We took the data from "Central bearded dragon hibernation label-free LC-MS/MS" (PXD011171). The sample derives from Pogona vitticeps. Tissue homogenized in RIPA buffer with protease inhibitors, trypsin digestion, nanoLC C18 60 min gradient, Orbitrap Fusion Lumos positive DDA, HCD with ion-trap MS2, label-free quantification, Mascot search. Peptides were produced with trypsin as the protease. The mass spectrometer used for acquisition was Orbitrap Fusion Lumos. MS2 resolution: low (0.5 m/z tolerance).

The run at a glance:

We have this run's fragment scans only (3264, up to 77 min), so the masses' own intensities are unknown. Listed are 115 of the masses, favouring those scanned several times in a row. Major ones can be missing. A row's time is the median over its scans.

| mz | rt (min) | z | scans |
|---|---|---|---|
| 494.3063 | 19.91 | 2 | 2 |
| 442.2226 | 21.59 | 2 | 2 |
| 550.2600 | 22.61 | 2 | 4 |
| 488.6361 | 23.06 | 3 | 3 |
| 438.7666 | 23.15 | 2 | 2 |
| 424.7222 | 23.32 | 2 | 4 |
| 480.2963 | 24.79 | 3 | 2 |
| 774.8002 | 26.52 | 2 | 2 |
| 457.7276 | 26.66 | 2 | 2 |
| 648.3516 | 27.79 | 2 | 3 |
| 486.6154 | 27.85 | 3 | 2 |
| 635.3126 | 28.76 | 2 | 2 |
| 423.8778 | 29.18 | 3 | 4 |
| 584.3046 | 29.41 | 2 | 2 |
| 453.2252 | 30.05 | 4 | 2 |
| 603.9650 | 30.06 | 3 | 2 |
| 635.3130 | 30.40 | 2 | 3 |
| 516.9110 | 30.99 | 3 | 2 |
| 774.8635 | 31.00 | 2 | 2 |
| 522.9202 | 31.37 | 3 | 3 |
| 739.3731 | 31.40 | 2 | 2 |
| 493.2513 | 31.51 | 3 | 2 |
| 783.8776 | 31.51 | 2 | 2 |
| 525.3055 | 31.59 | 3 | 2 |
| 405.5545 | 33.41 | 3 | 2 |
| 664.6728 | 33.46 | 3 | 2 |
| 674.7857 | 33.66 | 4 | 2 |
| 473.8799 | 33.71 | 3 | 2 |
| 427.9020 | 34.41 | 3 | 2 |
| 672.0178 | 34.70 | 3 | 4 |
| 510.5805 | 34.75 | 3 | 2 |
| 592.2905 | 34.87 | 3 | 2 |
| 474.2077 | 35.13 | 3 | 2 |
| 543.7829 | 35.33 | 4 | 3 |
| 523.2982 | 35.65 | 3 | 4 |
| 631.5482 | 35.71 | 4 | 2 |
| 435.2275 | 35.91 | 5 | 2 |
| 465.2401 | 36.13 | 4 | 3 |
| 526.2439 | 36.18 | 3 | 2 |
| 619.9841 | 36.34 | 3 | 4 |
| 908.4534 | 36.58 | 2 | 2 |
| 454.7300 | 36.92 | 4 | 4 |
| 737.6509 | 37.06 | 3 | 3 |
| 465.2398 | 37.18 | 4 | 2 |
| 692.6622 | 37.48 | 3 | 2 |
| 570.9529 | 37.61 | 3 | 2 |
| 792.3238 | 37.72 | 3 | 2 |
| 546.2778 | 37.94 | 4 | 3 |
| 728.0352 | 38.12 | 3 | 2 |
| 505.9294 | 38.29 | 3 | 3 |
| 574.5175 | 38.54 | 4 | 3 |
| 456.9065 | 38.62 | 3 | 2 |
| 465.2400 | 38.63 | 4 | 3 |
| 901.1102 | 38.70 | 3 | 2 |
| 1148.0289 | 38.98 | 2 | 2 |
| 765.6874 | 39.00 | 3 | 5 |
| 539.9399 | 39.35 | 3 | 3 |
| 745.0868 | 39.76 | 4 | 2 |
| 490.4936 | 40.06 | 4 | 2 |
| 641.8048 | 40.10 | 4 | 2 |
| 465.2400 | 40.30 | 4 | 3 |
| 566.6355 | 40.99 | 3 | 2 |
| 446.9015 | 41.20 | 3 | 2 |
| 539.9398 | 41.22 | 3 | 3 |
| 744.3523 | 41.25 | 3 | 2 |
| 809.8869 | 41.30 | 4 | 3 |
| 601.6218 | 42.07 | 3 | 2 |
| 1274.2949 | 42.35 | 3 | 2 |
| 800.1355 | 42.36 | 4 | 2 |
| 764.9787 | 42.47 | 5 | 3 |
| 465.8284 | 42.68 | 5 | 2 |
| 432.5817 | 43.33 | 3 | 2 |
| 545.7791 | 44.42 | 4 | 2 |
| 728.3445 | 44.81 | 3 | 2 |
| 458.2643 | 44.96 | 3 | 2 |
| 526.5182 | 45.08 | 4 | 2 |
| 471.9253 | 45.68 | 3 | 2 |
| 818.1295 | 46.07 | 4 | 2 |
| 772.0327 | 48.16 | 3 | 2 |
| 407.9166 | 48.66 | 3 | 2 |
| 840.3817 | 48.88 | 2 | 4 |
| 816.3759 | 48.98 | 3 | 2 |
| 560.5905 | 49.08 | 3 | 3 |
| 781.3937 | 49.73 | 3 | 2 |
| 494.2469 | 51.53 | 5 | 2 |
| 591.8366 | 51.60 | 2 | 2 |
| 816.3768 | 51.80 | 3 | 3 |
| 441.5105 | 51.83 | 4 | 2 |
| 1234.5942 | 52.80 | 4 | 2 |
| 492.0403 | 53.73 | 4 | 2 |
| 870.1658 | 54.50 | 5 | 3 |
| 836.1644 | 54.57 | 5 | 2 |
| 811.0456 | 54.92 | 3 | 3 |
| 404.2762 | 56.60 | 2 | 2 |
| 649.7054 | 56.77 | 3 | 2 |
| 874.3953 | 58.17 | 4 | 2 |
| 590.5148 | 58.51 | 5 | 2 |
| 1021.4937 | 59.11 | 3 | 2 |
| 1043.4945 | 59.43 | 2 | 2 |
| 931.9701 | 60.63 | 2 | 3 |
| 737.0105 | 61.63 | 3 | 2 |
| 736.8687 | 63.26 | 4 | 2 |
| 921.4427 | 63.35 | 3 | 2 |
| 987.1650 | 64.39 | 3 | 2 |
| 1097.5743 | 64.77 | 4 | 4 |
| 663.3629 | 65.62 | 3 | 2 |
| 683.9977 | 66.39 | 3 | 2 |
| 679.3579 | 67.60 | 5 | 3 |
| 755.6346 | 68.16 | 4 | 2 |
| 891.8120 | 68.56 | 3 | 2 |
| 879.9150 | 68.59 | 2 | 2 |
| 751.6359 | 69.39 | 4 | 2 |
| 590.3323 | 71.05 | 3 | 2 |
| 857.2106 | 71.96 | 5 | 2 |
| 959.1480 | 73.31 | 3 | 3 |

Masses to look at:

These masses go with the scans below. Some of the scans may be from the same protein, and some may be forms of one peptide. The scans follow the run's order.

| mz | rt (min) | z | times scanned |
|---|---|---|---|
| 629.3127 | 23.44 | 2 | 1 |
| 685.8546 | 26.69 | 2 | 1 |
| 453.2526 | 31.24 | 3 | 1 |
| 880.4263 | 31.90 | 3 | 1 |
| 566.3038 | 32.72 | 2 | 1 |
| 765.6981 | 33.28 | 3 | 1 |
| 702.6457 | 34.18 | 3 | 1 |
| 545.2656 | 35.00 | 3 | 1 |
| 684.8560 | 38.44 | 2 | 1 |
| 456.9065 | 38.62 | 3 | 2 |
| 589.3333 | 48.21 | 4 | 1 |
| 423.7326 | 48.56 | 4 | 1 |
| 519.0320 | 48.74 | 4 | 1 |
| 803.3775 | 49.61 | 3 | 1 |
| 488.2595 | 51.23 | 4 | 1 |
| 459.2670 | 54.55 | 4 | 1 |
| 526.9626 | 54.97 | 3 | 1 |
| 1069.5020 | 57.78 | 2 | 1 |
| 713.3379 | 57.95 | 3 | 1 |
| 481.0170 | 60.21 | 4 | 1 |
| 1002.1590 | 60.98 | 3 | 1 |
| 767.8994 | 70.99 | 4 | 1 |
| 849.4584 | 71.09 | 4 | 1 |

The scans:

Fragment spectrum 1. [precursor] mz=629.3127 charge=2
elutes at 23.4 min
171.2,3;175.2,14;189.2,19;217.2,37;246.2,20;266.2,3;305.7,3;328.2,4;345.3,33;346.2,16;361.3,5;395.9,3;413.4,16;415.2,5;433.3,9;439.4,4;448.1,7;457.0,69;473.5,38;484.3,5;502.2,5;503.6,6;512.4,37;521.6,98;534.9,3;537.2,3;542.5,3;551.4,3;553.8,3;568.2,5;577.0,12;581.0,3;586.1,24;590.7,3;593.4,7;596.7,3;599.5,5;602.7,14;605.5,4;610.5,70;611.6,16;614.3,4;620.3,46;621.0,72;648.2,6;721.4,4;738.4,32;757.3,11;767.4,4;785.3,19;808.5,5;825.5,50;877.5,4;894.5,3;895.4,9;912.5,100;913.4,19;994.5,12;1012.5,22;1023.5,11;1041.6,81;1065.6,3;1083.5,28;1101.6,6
Assignments: 912.5 (y8), 521.6 (y9++), 1041.6 (y9), 610.5 (y5), 457.0 (y8++), 825.5 (y7), 620.3 (p-H2O++), 473.5 (y4), 217.2 (b2), 345.3 (y3), 738.4 (y6), 1083.5 (b10), 586.1 (y10++), 1012.5 (b9), 246.2 (y2), 785.3 (b7), 189.2 (a2), 913.4 (b8), 611.6 (y5 iso1), 413.4 (y7++), 346.2 (b3), 175.2 (y1), 994.5 (b9-H2O), 577.0 (y10-H2O++), 757.3 (a7), 1023.5 (y9-H2O), 895.4 (b8-H2O), 433.3 (b4), 593.4 (y5-NH3), 648.2 (b6), 808.5 (y7-NH3), 502.2 (b5-H2O), 415.2 (b4-H2O), 767.4 (b7-H2O), 721.4 (y6-NH3), 305.7 (y5++), 894.5 (y8-H2O), 1065.6 (b10-H2O)
Peptide: SEESSQHKVAR
Certainty: high, 99%
From: Spectrin beta chain (SPTB, A0ABM5F7S3)

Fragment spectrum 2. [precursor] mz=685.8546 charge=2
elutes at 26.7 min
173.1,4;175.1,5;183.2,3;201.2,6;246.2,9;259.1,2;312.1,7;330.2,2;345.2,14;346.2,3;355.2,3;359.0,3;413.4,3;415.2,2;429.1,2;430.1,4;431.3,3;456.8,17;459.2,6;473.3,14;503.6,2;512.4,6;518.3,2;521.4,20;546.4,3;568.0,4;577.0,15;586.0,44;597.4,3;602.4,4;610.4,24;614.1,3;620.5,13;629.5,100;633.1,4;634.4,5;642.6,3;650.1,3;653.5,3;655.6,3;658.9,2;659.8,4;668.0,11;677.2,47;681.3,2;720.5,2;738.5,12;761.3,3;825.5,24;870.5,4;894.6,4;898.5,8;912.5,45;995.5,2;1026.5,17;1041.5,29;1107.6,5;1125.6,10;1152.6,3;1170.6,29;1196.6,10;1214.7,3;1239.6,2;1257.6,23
Relative to scan 1, the neutral mass is about 113.08 Da heavier. Recurring here: that scan's y6, y7, y7++, y8, y8++, y9, y9++ and y10++. Shifted by that mass: scan 1's b2 to 330.2 (b3 here), b3 to 459.2 (b4 here), b4 to 546.4 (b5 here), b6 to 761.3 (b7 here), b7 to 898.5 (b8 here).
Assignments: 629.5 (y11++), 677.2 (p-H2O++), 912.5 (y8), 586.0 (y10++), 1170.6 (y10), 1041.5 (y9), 610.4 (y5), 825.5 (y7), 1257.6 (y11), 521.4 (y9++), 1026.5 (b9), 456.8 (y8++), 577.0 (y10-H2O++), 473.3 (y4), 345.2 (y3), 620.5 (y11-H2O++), 738.5 (y6), 1125.6 (b10), 1196.6 (b11), 246.2 (y2), 898.5 (b8), 312.1 (b3-H2O), 201.2 (b2), 459.2 (b4), 1107.6 (b10-H2O), 175.1 (y1), 870.5 (a8), 173.1 (a2), 894.6 (y8-H2O), 413.4 (y7++), 761.3 (b7), 546.4 (b5), 183.2 (b2-H2O), 1152.6 (y10-H2O), 330.2 (b3), 720.5 (y6-H2O), 1239.6 (y11-H2O), 518.3 (a5)
Peptide: ISEESSQHKVAR
Certainty: high, 99%
From: Spectrin beta chain (SPTB, A0ABM5F7S3)

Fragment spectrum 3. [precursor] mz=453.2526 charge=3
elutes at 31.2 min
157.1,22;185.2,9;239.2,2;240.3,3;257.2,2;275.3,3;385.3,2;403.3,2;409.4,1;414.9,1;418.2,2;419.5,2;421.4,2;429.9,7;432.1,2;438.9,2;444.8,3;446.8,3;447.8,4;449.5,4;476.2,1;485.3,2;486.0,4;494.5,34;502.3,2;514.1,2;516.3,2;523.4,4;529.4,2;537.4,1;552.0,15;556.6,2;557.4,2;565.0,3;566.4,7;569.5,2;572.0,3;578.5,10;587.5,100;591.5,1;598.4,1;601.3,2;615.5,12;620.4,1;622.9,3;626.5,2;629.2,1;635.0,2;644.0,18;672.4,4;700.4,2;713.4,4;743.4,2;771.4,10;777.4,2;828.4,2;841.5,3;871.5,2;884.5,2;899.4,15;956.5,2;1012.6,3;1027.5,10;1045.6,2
Assignments: 587.5 (y10++), 494.5 (y8++), 157.1 (a2), 644.0 (y11++), 552.0 (y9++), 578.5 (y10-H2O++), 185.2 (b2), 841.5 (y7-NH3), 275.3 (y2)
Peptide: ALADEREAVQKK
Certainty: high, 98%
From: Spectrin beta chain (SPTB, A0ABM5F7S3)

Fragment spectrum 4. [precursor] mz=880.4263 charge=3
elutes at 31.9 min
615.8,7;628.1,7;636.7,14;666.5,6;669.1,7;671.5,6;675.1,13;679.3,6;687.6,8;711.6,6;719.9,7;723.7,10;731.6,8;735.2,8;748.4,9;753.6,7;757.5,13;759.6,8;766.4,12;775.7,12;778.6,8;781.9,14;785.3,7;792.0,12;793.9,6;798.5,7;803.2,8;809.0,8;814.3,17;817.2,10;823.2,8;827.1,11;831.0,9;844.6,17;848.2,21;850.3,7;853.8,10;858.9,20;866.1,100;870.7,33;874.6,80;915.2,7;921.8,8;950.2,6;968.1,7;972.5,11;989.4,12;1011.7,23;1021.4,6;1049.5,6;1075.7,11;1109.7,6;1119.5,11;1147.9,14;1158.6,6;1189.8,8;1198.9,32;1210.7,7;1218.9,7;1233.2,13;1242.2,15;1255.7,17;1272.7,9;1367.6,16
Assignments: 874.6 (p-H2O+++), 1198.9 (y25++), 1011.7 (y21++), 814.3 (y8-NH3), 1367.6 (b14), 1147.9 (y24++), 636.7 (y13++), 781.9 (y16++), 1233.2 (b26++), 989.4 (y10), 972.5 (y10-NH3), 1119.5 (y23++), 1272.7 (y13), 687.6 (y14++), 968.1 (y20++), 1021.4 (b10), 1158.6 (y12-NH3)
Peptide: SRTGSESSQTGSTTPSVGTGPTGRTSR
Certainty: high, 99%
From: Eukaryotic translation initiation factor 4B (EIF4B, A0A6J0SHE3)

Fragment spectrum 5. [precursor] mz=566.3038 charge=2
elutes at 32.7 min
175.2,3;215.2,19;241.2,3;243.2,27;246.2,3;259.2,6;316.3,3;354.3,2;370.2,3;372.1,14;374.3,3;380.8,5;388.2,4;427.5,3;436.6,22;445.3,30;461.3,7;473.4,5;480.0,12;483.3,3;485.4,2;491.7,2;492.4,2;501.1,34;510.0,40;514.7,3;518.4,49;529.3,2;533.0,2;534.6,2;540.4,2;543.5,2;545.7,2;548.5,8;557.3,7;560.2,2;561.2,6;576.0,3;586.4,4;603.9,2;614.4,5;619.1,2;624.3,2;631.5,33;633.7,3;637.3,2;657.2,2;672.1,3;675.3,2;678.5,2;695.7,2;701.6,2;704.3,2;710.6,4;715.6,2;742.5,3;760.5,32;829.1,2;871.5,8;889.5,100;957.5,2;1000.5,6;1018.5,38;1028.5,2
Assignments: 889.5 (y8), 518.4 (y5), 510.0 (y9++), 1018.5 (y9), 501.1 (b4 or y9-H2O++), 631.5 (y6), 760.5 (y7), 445.3 (y8++), 243.2 (b2), 215.2 (a2), 372.1 (b3), 871.5 (y8-H2O), 557.3 (p-H2O++), 461.3 (y4), 1000.5 (y9-H2O), 380.8 (y7++), 586.4 (a5), 175.2 (y1), 483.3 (b4-H2O), 742.5 (y7-H2O), 316.3 (y6++), 246.2 (y2), 374.3 (y3), 957.5 (b9)
Peptide: IEEELGSKAR
Certainty: high, 99%
From: phosphopyruvate hydratase (LOC110073260, A0A6J0SSP7)

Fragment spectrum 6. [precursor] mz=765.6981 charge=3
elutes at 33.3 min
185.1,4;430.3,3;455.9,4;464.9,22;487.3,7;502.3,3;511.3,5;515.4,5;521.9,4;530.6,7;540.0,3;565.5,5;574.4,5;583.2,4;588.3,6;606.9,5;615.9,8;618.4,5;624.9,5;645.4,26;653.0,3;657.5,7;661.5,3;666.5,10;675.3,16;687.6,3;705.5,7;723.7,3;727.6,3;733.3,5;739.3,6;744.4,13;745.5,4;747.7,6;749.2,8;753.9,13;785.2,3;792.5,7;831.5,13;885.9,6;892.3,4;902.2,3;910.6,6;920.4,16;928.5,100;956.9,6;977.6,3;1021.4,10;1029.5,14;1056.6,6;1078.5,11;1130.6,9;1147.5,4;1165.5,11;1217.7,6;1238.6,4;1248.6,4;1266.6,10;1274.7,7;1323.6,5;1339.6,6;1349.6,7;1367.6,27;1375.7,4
Relative to scan 4, this peptide measures about 344.18 Da lighter. Recurring here: scan 4's b10 and b14. Moved by the same mass, divided by the ion's charge: that scan's y10 to 645.4 (y7 here), y13 to 928.5 (y10 here), y13++ to 464.9 (y10++ here), y14++ to 515.4 (y11++ here).
Assignments: 928.5 (y10), 1367.6 (b14), 645.4 (y7), 464.9 (y10++), 920.4 (b9), 675.3 (b14-H2O++), 1029.5 (y11), 744.4 (y8), 831.5 (y9), 1078.5 (b11), 1165.5 (b12), 1021.4 (b10), 1266.6 (b13), 1130.6 (y12), 487.3 (y5), 1274.7 (y14), 705.5 (b7), 1349.6 (b14-H2O), 910.6 (y10-H2O), 588.3 (y6), 1217.7 (y13), 515.4 (y11++), 511.3 (b10++), 618.4 (b6), 745.5 (y8 iso1), 1248.6 (b13-H2O), 583.2 (b12++), 1147.5 (b12-H2O), 1375.7 (y15), 430.3 (y4)
Peptide: SRTGSESSQTGSTTPSVGTGPTGR
Certainty: high, 99%
From: Eukaryotic translation initiation factor 4B (EIF4B, A0A6J0SHE3)

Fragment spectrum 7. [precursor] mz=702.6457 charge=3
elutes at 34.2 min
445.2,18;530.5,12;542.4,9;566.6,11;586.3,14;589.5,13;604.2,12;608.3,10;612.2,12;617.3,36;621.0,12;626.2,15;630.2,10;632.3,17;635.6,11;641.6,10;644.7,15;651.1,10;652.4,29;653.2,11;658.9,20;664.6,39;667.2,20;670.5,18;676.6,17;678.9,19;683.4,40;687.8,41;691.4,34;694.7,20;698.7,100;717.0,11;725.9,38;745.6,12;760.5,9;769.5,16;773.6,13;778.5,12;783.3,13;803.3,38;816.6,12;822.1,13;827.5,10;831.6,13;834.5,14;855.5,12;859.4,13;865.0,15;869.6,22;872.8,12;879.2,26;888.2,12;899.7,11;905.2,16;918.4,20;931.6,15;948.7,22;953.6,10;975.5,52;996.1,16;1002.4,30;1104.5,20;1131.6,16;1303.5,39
Assignments: 975.5 (y9), 664.6 (b20+++), 1303.5 (b14), 803.3 (y7), 617.3 (y5), 1002.4 (b11), 652.4 (b14++), 1104.5 (y10), 918.4 (y8), 445.2 (b4), 996.1 (b20++), 931.6 (b19++), 831.6 (y17++), 612.2 (b6-NH3), 745.6 (b16++), 542.4 (b5)
Peptide: SKNDPSASSGAEGDVSSEREP
Certainty: high, 99%
From: D-aminoacyl-tRNA deacylase (DTD1, A0A6J0TF95)

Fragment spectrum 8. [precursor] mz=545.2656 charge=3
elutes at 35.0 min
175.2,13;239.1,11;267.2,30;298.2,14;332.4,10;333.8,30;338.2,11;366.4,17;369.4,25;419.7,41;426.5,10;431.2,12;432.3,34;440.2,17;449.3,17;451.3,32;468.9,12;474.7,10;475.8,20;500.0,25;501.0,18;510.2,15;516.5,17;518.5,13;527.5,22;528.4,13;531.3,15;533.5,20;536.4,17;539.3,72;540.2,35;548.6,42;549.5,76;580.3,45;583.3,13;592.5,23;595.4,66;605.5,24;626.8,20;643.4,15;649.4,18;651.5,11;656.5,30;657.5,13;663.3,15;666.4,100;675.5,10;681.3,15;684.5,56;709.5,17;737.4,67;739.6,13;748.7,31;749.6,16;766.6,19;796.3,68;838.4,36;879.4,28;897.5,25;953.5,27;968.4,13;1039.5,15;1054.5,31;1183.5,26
Assignments: 666.4 (y5), 539.3 (p-H2O+++), 796.3 (b7), 737.4 (y6), 595.4 (y4), 684.5 (y12++), 580.3 (b5), 419.7 (y7++), 838.4 (y7), 432.3 (y3), 451.3 (b4), 748.7 (y13++), 1054.5 (y9), 333.8 (y5++), 267.2 (b2), 879.4 (b8-H2O), 953.5 (y8), 1183.5 (y10), 369.4 (y6++), 897.5 (b8), 592.5 (y10++), 475.8 (b9-H2O++), 440.2 (b8-H2O++), 449.3 (b8++), 681.3 (b6), 663.3 (b6-H2O), 1039.5 (b10), 298.2 (y4++), 968.4 (b9), 583.3 (y10-H2O++), 175.2 (y1), 338.2 (b3), 239.1 (a2), 675.5 (y12-H2O++)
Peptide: HEAIETDTAAYKER
Certainty: high, 99%
From: Spectrin beta chain (SPTB, A0ABM5F7S3)

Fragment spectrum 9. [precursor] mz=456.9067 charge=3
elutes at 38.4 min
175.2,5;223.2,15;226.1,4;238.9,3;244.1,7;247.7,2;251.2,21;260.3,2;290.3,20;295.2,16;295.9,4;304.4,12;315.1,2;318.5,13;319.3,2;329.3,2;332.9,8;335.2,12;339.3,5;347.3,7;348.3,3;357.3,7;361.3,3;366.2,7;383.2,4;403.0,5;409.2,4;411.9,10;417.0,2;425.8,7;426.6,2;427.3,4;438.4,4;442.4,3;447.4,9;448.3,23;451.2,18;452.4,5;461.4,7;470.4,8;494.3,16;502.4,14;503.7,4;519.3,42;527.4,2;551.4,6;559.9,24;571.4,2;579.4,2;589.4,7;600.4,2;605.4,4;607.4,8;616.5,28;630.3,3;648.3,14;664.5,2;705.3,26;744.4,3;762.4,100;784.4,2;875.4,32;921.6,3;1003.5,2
Assignments: 762.4 (y7), 519.3 (y4), 875.4 (y8), 616.5 (y11++), 705.3 (y6), 559.9 (y10++), 448.3 (y3), 251.2 (b2), 451.2 (p-H2O+++), 494.3 (b4), 223.2 (a2), 648.3 (y5), 502.4 (y9++), 335.2 (y2), 304.4 (b5++), 607.4 (b5), 332.9 (b6++), 461.4 (b9++), 425.8 (b8++), 366.2 (b3), 175.2 (y1), 438.4 (y8++), 744.4 (y7-H2O), 630.3 (y5-H2O), 361.3 (b7++), 921.6 (b9), 1003.5 (y9), 579.4 (a5), 664.5 (b6)
Peptide: HLDKLGGEALC(cam)R
Certainty: high, 99%
From: Hemoglobin subunit alpha-D-like (LOC140702511, A0ABM5EZL1) (or a close relative)

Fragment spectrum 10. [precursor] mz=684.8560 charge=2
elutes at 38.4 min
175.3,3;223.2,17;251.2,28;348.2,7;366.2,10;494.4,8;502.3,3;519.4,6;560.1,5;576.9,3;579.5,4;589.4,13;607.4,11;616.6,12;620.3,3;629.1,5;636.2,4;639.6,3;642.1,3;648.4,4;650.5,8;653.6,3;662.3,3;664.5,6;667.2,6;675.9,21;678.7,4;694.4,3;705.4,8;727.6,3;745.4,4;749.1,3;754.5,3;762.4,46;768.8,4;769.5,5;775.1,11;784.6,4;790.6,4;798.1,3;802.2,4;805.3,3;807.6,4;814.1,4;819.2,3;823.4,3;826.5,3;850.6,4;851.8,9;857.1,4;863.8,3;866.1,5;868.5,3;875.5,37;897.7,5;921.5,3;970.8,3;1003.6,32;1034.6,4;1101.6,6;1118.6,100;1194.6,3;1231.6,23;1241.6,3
Same neutral mass as scan 9, at another charge and at about the same time. Recurring here: that scan's y1, y4, y5, y6, y7, y8, y9 and y11++.
Assignments: 1118.6 (y10), 762.4 (y7), 875.5 (y8), 1003.6 (y9), 251.2 (b2), 1231.6 (y11), 675.9 (p-H2O++), 223.2 (a2), 589.4 (b5-H2O), 616.6 (y11++), 607.4 (b5), 366.2 (b3), 705.4 (y6), 494.4 (b4), 348.2 (b3-H2O), 519.4 (y4), 1101.6 (y10-NH3), 664.5 (b6), 1034.6 (b10), 648.4 (y5), 850.6 (b8), 745.4 (y7-NH3), 579.5 (a5), 1194.6 (b11), 175.3 (y1), 921.5 (b9)
Peptide: HLDKLGGEALC(cam)R
Certainty: high, 99%
From: Hemoglobin subunit alpha-D-like (LOC140702511, A0ABM5EZL1) (or a close relative)

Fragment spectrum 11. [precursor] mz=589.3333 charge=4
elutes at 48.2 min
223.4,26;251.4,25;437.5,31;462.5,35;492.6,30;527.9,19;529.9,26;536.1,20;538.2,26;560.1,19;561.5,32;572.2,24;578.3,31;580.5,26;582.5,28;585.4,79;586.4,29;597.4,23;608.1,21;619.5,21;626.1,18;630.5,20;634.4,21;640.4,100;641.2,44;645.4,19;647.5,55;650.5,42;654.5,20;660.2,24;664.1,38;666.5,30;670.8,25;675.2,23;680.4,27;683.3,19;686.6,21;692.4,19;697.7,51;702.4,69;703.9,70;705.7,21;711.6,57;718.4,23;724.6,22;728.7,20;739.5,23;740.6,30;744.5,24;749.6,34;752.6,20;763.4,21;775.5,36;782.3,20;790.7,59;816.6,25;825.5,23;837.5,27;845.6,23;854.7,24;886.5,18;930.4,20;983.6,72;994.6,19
Assignments: 640.4 (y12++ or y17+++), 983.6 (y9), 703.9 (b19+++), 702.4 (y19+++), 790.7 (y14++), 647.5 (b6), 697.7 (y13++), 650.5 (y6), 664.1 (y18+++), 775.5 (b7), 749.6 (y7), 437.5 (b4), 492.6 (y9++), 680.4 (b18+++), 251.4 (b2), 854.7 (y15++), 686.6 (b12++), 608.1 (y16+++), 886.5 (y8)
Peptide: HIDAPLKWNPAKPHVIGYAVK
Certainty: high, 99%
From: Thiol S-methyltransferase TMT1A-like (LOC110074168, A0A6J0STR3)

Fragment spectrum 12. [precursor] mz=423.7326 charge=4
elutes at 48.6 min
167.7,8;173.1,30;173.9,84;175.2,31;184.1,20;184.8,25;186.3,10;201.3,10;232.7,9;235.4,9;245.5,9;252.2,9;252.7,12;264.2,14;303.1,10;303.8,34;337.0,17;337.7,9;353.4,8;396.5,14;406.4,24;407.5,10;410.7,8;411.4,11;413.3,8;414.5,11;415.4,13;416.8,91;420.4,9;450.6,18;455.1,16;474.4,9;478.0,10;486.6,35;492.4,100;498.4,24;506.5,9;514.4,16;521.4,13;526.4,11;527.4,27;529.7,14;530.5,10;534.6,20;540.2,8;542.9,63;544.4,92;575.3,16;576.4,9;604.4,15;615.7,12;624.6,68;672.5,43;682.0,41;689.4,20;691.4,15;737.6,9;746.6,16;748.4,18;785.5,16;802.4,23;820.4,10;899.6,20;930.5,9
Assignments: 544.4 (y5), 416.8 (y11+++), 624.6 (y11++), 542.9 (y10++), 672.5 (y6), 682.0 (y12++), 175.2 (y1), 173.1 (a2), 899.6 (y8), 450.6 (y8++), 337.0 (y6++), 514.4 (y9++), 746.6 (y13++), 785.5 (y7), 526.4 (y5-H2O), 303.1 (y3), 201.3 (b2)
Peptide: SIEDYGKNIKQLAGR
Certainty: high, 99%
From: Spectrin beta chain (SPTB, A0ABM5F7S3)

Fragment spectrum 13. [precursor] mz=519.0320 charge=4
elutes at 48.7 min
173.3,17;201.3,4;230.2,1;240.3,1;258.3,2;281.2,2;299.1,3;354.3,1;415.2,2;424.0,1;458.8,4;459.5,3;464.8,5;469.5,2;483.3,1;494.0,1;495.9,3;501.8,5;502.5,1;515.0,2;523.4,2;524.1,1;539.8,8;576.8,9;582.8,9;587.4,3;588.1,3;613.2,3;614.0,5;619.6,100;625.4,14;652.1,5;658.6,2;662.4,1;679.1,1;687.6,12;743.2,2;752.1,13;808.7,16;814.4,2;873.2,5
Assignments: 173.3 (a2), 808.7 (y14++), 625.4 (y16+++), 752.1 (y13++), 687.6 (y12++), 576.8 (y15-NH3+++ or y15-H2O+++), 582.8 (y15+++), 873.2 (y15++), 501.8 (y13+++), 201.3 (b2), 458.8 (y12+++), 587.4 (y10++), 523.4 (y9++)
Peptide: TVQELEAEKQAAISPFRR
Certainty: high, 99%
From: proton-translocating NAD(P)(+) transhydrogenase (LOC110077267, A0A6J0TE31)

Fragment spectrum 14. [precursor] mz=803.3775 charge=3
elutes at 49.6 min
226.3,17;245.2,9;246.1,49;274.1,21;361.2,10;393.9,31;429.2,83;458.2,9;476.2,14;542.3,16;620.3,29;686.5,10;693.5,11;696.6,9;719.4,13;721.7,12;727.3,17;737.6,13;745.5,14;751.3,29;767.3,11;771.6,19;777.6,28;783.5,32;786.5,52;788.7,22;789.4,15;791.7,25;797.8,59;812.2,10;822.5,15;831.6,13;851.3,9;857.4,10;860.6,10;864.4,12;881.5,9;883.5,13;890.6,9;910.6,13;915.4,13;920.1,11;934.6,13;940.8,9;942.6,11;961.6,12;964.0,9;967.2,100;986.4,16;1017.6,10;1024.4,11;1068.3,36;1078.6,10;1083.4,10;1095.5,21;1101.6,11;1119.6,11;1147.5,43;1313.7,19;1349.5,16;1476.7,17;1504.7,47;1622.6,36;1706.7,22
Assignments: 967.2 (y18++), 429.2 (y4), 797.8 (p-H2O+++), 786.5 (y7), 246.1 (a2), 1622.6 (b15), 1068.3 (y20++), 393.9 (y7++), 274.1 (b2), 1095.5 (b10), 1313.7 (y12), 727.3 (b7), 542.3 (y5), 476.2 (b4), 915.4 (y8), 883.5 (b8), 1024.4 (y19++), 1101.6 (y10), 812.2 (b15++), 860.6 (b16++), 361.2 (b3), 458.2 (b4-H2O or y8++)
Peptide: C(cam)LSDPGPRPDPDEGEPFIPKGQ
Certainty: high, 99%
From: Sodium/hydrogen exchanger (SLC9A1, A0ABM5ETA4)

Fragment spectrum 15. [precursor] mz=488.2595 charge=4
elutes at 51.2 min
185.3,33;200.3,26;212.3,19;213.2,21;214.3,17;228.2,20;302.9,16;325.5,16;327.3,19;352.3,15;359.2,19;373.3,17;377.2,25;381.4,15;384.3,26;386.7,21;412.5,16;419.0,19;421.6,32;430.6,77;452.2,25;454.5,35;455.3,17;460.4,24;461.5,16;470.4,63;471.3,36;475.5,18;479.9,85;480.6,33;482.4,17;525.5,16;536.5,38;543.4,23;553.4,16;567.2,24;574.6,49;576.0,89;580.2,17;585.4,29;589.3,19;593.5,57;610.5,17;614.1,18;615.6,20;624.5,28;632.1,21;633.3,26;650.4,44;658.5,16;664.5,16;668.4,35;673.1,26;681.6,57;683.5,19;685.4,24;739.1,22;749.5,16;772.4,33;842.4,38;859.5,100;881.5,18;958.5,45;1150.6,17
Assignments: 576.0 (y9++), 470.4 (y7++), 681.6 (y11++), 536.5 (y4), 668.4 (b6-H2O), 772.4 (b13-H2O++ or a7), 185.3 (a2), 633.3 (y10++), 739.1 (y12++), 213.2 (b2), 589.3 (b5), 1150.6 (y9), 580.2 (y14+++ or b10++), 373.3 (b3), 664.5 (y5)
Peptide: VIC(cam)TDPNPNFKKFLEK
Certainty: high, 99%
From: Thiol S-methyltransferase TMT1A-like (LOC110074168, A0A6J0STR3)

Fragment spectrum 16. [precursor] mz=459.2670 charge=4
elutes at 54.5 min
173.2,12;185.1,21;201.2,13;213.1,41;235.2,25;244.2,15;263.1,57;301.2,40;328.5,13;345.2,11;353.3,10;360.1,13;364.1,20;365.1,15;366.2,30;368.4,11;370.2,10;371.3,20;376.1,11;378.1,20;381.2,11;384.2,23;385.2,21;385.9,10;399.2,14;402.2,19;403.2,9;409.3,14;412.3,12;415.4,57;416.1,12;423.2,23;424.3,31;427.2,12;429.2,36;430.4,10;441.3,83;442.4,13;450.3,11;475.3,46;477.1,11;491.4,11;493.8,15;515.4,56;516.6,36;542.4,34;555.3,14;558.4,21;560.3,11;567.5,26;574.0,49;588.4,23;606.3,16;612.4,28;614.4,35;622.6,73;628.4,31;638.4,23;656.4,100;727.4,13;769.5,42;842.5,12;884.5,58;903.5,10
Assignments: 515.4 (y4), 614.4 (y5), 567.5 (y10++), 384.2 (y3-H2O), 402.2 (y3), 493.8 (y9++), 727.4 (y6), 842.5 (y7)
Peptide: IGDSKTVFGSDLVLKVR
Certainty: high, 99%
From: proton-translocating NAD(P)(+) transhydrogenase (LOC110077267, A0A6J0TE31)

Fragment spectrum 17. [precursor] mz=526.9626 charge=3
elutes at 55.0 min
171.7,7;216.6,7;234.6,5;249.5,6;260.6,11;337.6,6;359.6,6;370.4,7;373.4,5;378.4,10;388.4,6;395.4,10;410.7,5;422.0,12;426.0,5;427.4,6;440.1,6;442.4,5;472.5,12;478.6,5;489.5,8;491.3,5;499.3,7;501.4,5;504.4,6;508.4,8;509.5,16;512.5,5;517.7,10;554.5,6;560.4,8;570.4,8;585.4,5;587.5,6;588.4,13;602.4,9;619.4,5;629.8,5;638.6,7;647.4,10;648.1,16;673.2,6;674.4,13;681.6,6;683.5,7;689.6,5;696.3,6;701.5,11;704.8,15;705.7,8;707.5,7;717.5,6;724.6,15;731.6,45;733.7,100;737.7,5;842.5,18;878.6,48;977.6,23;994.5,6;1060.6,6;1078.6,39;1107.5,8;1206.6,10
Against scan 16, the neutral mass is about 255.17 Da lighter. Moved by the same mass, divided by the ion's charge: scan 16's y6 to 472.5 (y4 here), y7 to 587.5 (y5 here), y10++ to 440.1 (y8++ here).
Assignments: 733.7 (y14++), 878.6 (y8), 731.6 (y7), 1078.6 (y10), 977.6 (y9), 724.6 (y14-H2O++), 704.8 (y13++), 674.4 (y6), 472.5 (y4), 701.5 (b7), 1206.6 (y11), 647.4 (y12++), 602.4 (b6), 570.4 (y5-NH3), 1107.5 (b11), 683.5 (b7-H2O), 440.1 (y8++), 587.5 (y5), 554.5 (b11++), 501.4 (b5)
Peptide: IGDSKTVFGSDLVLK
Certainty: high, 99%
From: proton-translocating NAD(P)(+) transhydrogenase (LOC110077267, A0A6J0TE31)

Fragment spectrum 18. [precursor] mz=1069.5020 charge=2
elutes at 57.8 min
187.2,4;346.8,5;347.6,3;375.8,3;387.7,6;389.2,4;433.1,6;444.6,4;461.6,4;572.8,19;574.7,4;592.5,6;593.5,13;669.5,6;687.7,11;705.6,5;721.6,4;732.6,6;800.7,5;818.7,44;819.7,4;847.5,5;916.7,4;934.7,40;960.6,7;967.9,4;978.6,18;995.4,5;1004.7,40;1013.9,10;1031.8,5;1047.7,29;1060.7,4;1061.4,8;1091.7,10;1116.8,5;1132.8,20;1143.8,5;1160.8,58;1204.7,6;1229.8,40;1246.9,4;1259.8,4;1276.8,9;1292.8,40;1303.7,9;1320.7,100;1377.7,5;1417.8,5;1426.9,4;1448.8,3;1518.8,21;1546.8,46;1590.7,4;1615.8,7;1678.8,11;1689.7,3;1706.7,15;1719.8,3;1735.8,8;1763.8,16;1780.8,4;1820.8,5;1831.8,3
Assignments: 1320.7 (b11), 1160.8 (b10), 1546.8 (b13), 818.7 (y7), 934.7 (b8), 1047.7 (b9), 1518.8 (a13), 1132.8 (a10), 978.6 (y8), 1763.8 (b15), 1706.7 (b14), 687.7 (b6-NH3), 1091.7 (y9), 1303.7 (b11-NH3), 960.6 (y8-H2O), 1204.7 (y10), 592.5 (y5), 800.7 (y7-H2O), 1143.8 (b10-NH3), 721.6 (y6), 1060.7 (p-H2O++), 187.2 (b2-H2O), 967.9 (y16++), 916.7 (b8-H2O), 1590.7 (y13), 1719.8 (y14)
Peptide: GFLTERDDILC(cam)PEC(cam)GKDI
Certainty: high, 99%
From: Four and a half LIM domains protein 2 (FHL2, A0A6J0STJ7)

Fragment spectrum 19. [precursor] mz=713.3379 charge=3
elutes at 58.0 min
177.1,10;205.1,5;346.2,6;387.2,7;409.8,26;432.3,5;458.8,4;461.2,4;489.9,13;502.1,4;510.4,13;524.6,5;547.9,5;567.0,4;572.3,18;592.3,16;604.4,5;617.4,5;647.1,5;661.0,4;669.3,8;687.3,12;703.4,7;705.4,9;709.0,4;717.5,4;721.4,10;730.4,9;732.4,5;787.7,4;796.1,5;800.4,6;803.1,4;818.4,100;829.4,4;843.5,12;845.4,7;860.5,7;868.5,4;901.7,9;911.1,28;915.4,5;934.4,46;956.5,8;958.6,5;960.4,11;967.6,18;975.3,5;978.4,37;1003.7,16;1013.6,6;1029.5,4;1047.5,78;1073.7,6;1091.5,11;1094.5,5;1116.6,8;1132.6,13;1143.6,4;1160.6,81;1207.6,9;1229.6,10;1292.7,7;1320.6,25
Same neutral mass as scan 18, at another charge and at about the same time. Shared peaks include scan 18's b10, b11, y5, y6, y7, y8, y9 and y16++.
Assignments: 818.4 (y7), 1160.6 (b10), 1047.5 (b9), 934.4 (b8), 978.4 (y8), 911.1 (y15++), 409.8 (y7++), 1320.6 (b11), 967.6 (y16++), 572.3 (b10-NH3++ or b10-H2O++), 592.3 (y5), 489.9 (y8++), 1132.6 (a10), 687.3 (b6-NH3), 1091.5 (y9), 960.4 (y8-H2O), 721.4 (y6), 177.1 (a2), 860.5 (y14++), 800.4 (y7-H2O), 205.1 (b2), 796.1 (y13++), 432.3 (y4), 661.0 (b11++), 1029.5 (b9-H2O), 1143.6 (b10-NH3)
Peptide: GFLTERDDILC(cam)PEC(cam)GKDI
Certainty: high, 99%
From: Four and a half LIM domains protein 2 (FHL2, A0A6J0STJ7)

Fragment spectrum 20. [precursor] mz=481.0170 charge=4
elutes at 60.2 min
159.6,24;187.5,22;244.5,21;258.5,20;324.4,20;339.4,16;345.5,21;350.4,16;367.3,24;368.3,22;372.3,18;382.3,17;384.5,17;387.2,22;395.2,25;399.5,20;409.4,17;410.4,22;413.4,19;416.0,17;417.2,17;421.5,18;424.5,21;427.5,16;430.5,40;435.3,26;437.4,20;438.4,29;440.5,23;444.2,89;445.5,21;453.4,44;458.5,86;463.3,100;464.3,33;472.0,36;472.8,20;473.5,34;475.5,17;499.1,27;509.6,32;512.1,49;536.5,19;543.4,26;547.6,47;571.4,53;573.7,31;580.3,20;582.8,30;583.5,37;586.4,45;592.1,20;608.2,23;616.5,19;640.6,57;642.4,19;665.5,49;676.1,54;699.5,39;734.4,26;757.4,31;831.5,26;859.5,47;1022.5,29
Assignments: 640.6 (y11++), 676.1 (y12++), 571.4 (b5), 512.1 (y8++), 547.6 (y9++), 859.5 (y7), 586.4 (y5), 430.5 (y7++), 699.5 (y6), 473.5 (y4), 757.4 (b7), 582.8 (y10++), 1022.5 (y8), 543.4 (a5), 642.4 (b6), 372.3 (y3), 350.4 (y6++)
Peptide: KTDILADAAYC(cam)ILTKPK
Certainty: high, 99%
From: Hydroxysteroid dehydrogenase-like protein 2 (HSDL2, A0ABM5FRS7)

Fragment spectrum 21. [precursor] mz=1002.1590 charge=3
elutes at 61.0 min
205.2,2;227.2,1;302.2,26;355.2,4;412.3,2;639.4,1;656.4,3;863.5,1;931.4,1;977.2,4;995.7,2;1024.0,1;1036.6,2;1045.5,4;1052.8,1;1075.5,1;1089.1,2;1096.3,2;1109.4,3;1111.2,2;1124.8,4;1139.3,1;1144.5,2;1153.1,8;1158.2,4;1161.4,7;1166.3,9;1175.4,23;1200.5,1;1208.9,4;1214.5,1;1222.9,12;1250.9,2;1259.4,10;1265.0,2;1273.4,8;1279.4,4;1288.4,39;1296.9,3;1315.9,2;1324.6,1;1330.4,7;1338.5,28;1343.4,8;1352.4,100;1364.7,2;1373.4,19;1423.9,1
Assignments: 1352.4 (b24++), 1288.4 (b23++), 302.2 (y2), 1175.4 (b21++), 1373.4 (y23++), 1259.4 (y21++), 1166.3 (b21-H2O++), 1343.4 (b24-H2O++), 1124.8 (b20++), 656.4 (y5), 1089.1 (b19++), 205.2 (y1), 1036.6 (y9-NH3)
Peptide: SATPMPESERLWLARPEPQATPEQPW
Certainty: fairly high, 90%
From: Large ribosomal subunit protein bL9m (MRPL9, A0A6J0U286)

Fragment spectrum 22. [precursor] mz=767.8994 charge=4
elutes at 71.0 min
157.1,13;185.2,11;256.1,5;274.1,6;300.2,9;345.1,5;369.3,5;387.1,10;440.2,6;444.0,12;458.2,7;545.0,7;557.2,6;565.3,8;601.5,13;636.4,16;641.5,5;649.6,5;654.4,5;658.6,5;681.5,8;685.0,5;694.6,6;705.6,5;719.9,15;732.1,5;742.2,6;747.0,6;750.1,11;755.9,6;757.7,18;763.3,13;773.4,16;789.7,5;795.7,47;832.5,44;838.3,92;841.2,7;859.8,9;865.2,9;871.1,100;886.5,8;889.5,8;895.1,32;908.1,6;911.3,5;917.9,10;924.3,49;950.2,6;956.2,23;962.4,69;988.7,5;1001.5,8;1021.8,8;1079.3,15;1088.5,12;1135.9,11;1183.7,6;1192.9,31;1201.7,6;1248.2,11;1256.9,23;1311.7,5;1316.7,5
Assignments: 871.1 (y23+++), 838.3 (y22+++), 962.4 (y26+++), 924.3 (y25+++), 795.7 (y21+++), 832.5 (b16-H2O++ or y22-H2O+++), 895.1 (y24+++), 1192.9 (y21++), 1256.9 (y22++), 757.7 (y20+++), 636.4 (y5), 773.4 (y6), 719.9 (y19+++), 1079.3 (y19++), 157.1 (a2 or y1-H2O), 601.5 (y10++), 1088.5 (y9), 444.0 (y7++), 1135.9 (y20++), 185.2 (b2), 387.1 (b4), 300.2 (b3), 681.5 (y18+++), 1001.5 (y8), 886.5 (y7), 1021.8 (y18++), 565.3 (y4), 458.2 (b5), 545.0 (y9++), 694.6 (y12++), 557.2 (b6), 1201.7 (y10), 440.2 (b5-H2O), 908.1 (y16++), 1316.7 (y11), 369.3 (b4-H2O)
Peptide: ALDSAVQNLDNIRGTLADLSDLHAYNLR
Certainty: high, 99%
From: Hemoglobin subunit alpha-D-like (LOC140702511, A0ABM5EZL1) (or a close relative)

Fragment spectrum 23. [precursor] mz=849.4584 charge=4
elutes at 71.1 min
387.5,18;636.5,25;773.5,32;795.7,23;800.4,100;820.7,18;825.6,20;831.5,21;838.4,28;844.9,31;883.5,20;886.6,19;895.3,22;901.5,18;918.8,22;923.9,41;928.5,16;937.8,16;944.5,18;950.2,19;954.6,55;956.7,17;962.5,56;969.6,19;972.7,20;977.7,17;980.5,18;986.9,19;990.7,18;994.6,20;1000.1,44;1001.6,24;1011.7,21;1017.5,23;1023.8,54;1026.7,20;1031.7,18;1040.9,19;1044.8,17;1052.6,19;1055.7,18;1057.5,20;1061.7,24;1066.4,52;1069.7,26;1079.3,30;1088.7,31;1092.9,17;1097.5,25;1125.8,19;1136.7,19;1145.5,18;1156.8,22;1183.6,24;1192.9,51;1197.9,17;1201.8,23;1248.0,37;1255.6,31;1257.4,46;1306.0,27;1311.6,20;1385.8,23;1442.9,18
Relative to scan 22, this peptide measures about 326.24 Da heavier. Recurring here: scan 22's y9, y10, y19++, y21++, y21+++, y22+++, y25+++ and y26+++. Shifted by that mass: scan 22's b6 to 883.5 (b9 here).
Assignments: 962.5 (y26+++), 1023.8 (y28+++), 1066.4 (y29+++), 1192.9 (y21++), 1000.1 (y27+++), 923.9 (y25+++), 773.5 (y6), 1088.7 (y9), 1255.6 (b24++), 1079.3 (y19++), 838.4 (y22+++), 636.5 (y5), 1001.6 (y8), 1183.6 (y10-H2O or y21-H2O++), 795.7 (y21+++), 1201.8 (y10), 1011.7 (b10), 883.5 (b9), 886.6 (y7), 1125.8 (b11), 1442.9 (y26++), 944.5 (b27+++), 387.5 (y6++), 1197.9 (b23++)
Peptide: VVKALDSAVQNLDNIRGTLADLSDLHAYNLR
Certainty: high, 99%
From: Hemoglobin subunit alpha-D-like (LOC140702511, A0ABM5EZL1) (or a close relative)

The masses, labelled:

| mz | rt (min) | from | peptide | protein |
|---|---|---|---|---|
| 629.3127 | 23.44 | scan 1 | SEESSQHKVAR | SPTB |
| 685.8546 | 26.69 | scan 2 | ISEESSQHKVAR | SPTB |
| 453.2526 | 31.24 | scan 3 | ALADEREAVQKK | SPTB |
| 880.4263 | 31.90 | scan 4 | SRTGSESSQTGSTTPSVGTGPTGRTSR | EIF4B |
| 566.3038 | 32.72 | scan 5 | IEEELGSKAR | phosphopyruvate hydratase (A0A6J0SSP7) |
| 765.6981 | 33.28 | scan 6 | SRTGSESSQTGSTTPSVGTGPTGR | EIF4B |
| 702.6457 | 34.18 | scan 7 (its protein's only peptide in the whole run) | SKNDPSASSGAEGDVSSEREP | DTD1 (rests on one peptide) |
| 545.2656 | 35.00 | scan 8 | HEAIETDTAAYKER | SPTB |
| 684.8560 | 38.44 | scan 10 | HLDKLGGEALC(cam)R | Hemoglobin subunit alpha-D-like (A0ABM5EZL1) (or a close relative) |
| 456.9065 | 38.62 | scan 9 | HLDKLGGEALC(cam)R | Hemoglobin subunit alpha-D-like (A0ABM5EZL1) (or a close relative) |
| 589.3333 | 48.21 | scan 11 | HIDAPLKWNPAKPHVIGYAVK | Thiol S-methyltransferase TMT1A-like (A0A6J0STR3) |
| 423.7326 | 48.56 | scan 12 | SIEDYGKNIKQLAGR | SPTB |
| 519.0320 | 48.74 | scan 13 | TVQELEAEKQAAISPFRR | proton-translocating NAD(P)(+) transhydrogenase (A0A6J0TE31) |
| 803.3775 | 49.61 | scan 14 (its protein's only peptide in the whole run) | C(cam)LSDPGPRPDPDEGEPFIPKGQ | SLC9A1 (rests on one peptide) |
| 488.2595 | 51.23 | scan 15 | VIC(cam)TDPNPNFKKFLEK | Thiol S-methyltransferase TMT1A-like (A0A6J0STR3) |
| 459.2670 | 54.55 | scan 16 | IGDSKTVFGSDLVLKVR | proton-translocating NAD(P)(+) transhydrogenase (A0A6J0TE31) |
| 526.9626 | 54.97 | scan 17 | IGDSKTVFGSDLVLK | proton-translocating NAD(P)(+) transhydrogenase (A0A6J0TE31) |
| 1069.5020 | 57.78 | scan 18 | GFLTERDDILC(cam)PEC(cam)GKDI | FHL2 |
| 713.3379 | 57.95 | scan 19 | GFLTERDDILC(cam)PEC(cam)GKDI | FHL2 |
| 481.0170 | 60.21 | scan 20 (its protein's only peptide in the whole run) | KTDILADAAYC(cam)ILTKPK | HSDL2 (rests on one peptide) |
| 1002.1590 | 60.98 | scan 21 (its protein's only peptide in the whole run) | SATPMPESERLWLARPEPQATPEQPW | MRPL9 (rests on one peptide) |
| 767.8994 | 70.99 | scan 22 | ALDSAVQNLDNIRGTLADLSDLHAYNLR | Hemoglobin subunit alpha-D-like (A0ABM5EZL1) (or a close relative) |
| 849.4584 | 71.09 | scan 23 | VVKALDSAVQNLDNIRGTLADLSDLHAYNLR | Hemoglobin subunit alpha-D-like (A0ABM5EZL1) (or a close relative) |

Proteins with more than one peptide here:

- Scans 1, 2, 3, 8 and 12: 5 peptides of Spectrin beta chain (SPTB, A0ABM5F7S3). These scans cover residues 47-58, 464-477, 1635-1649 and 2085-2096 of its 2355 residues.
- Scans 4 and 6: 2 peptides of Eukaryotic translation initiation factor 4B (EIF4B, A0A6J0SHE3). These scans cover residues 417-443 of its 624 residues.
- Scans 9, 10, 22 and 23: 3 peptides of Hemoglobin subunit alpha-D-like (LOC140702511, A0ABM5EZL1). These scans cover residues 21-32 and 63-93 of its 142 residues.
- Scans 11 and 15: 2 peptides of Thiol S-methyltransferase TMT1A-like (LOC110074168, A0A6J0STR3). These scans cover residues 96-111 and 226-246 of its 246 residues.
- Scans 13, 16 and 17: 3 peptides of proton-translocating NAD(P)(+) transhydrogenase (LOC110077267, A0A6J0TE31). These scans cover residues 109-125 and 450-467 of its 1083 residues.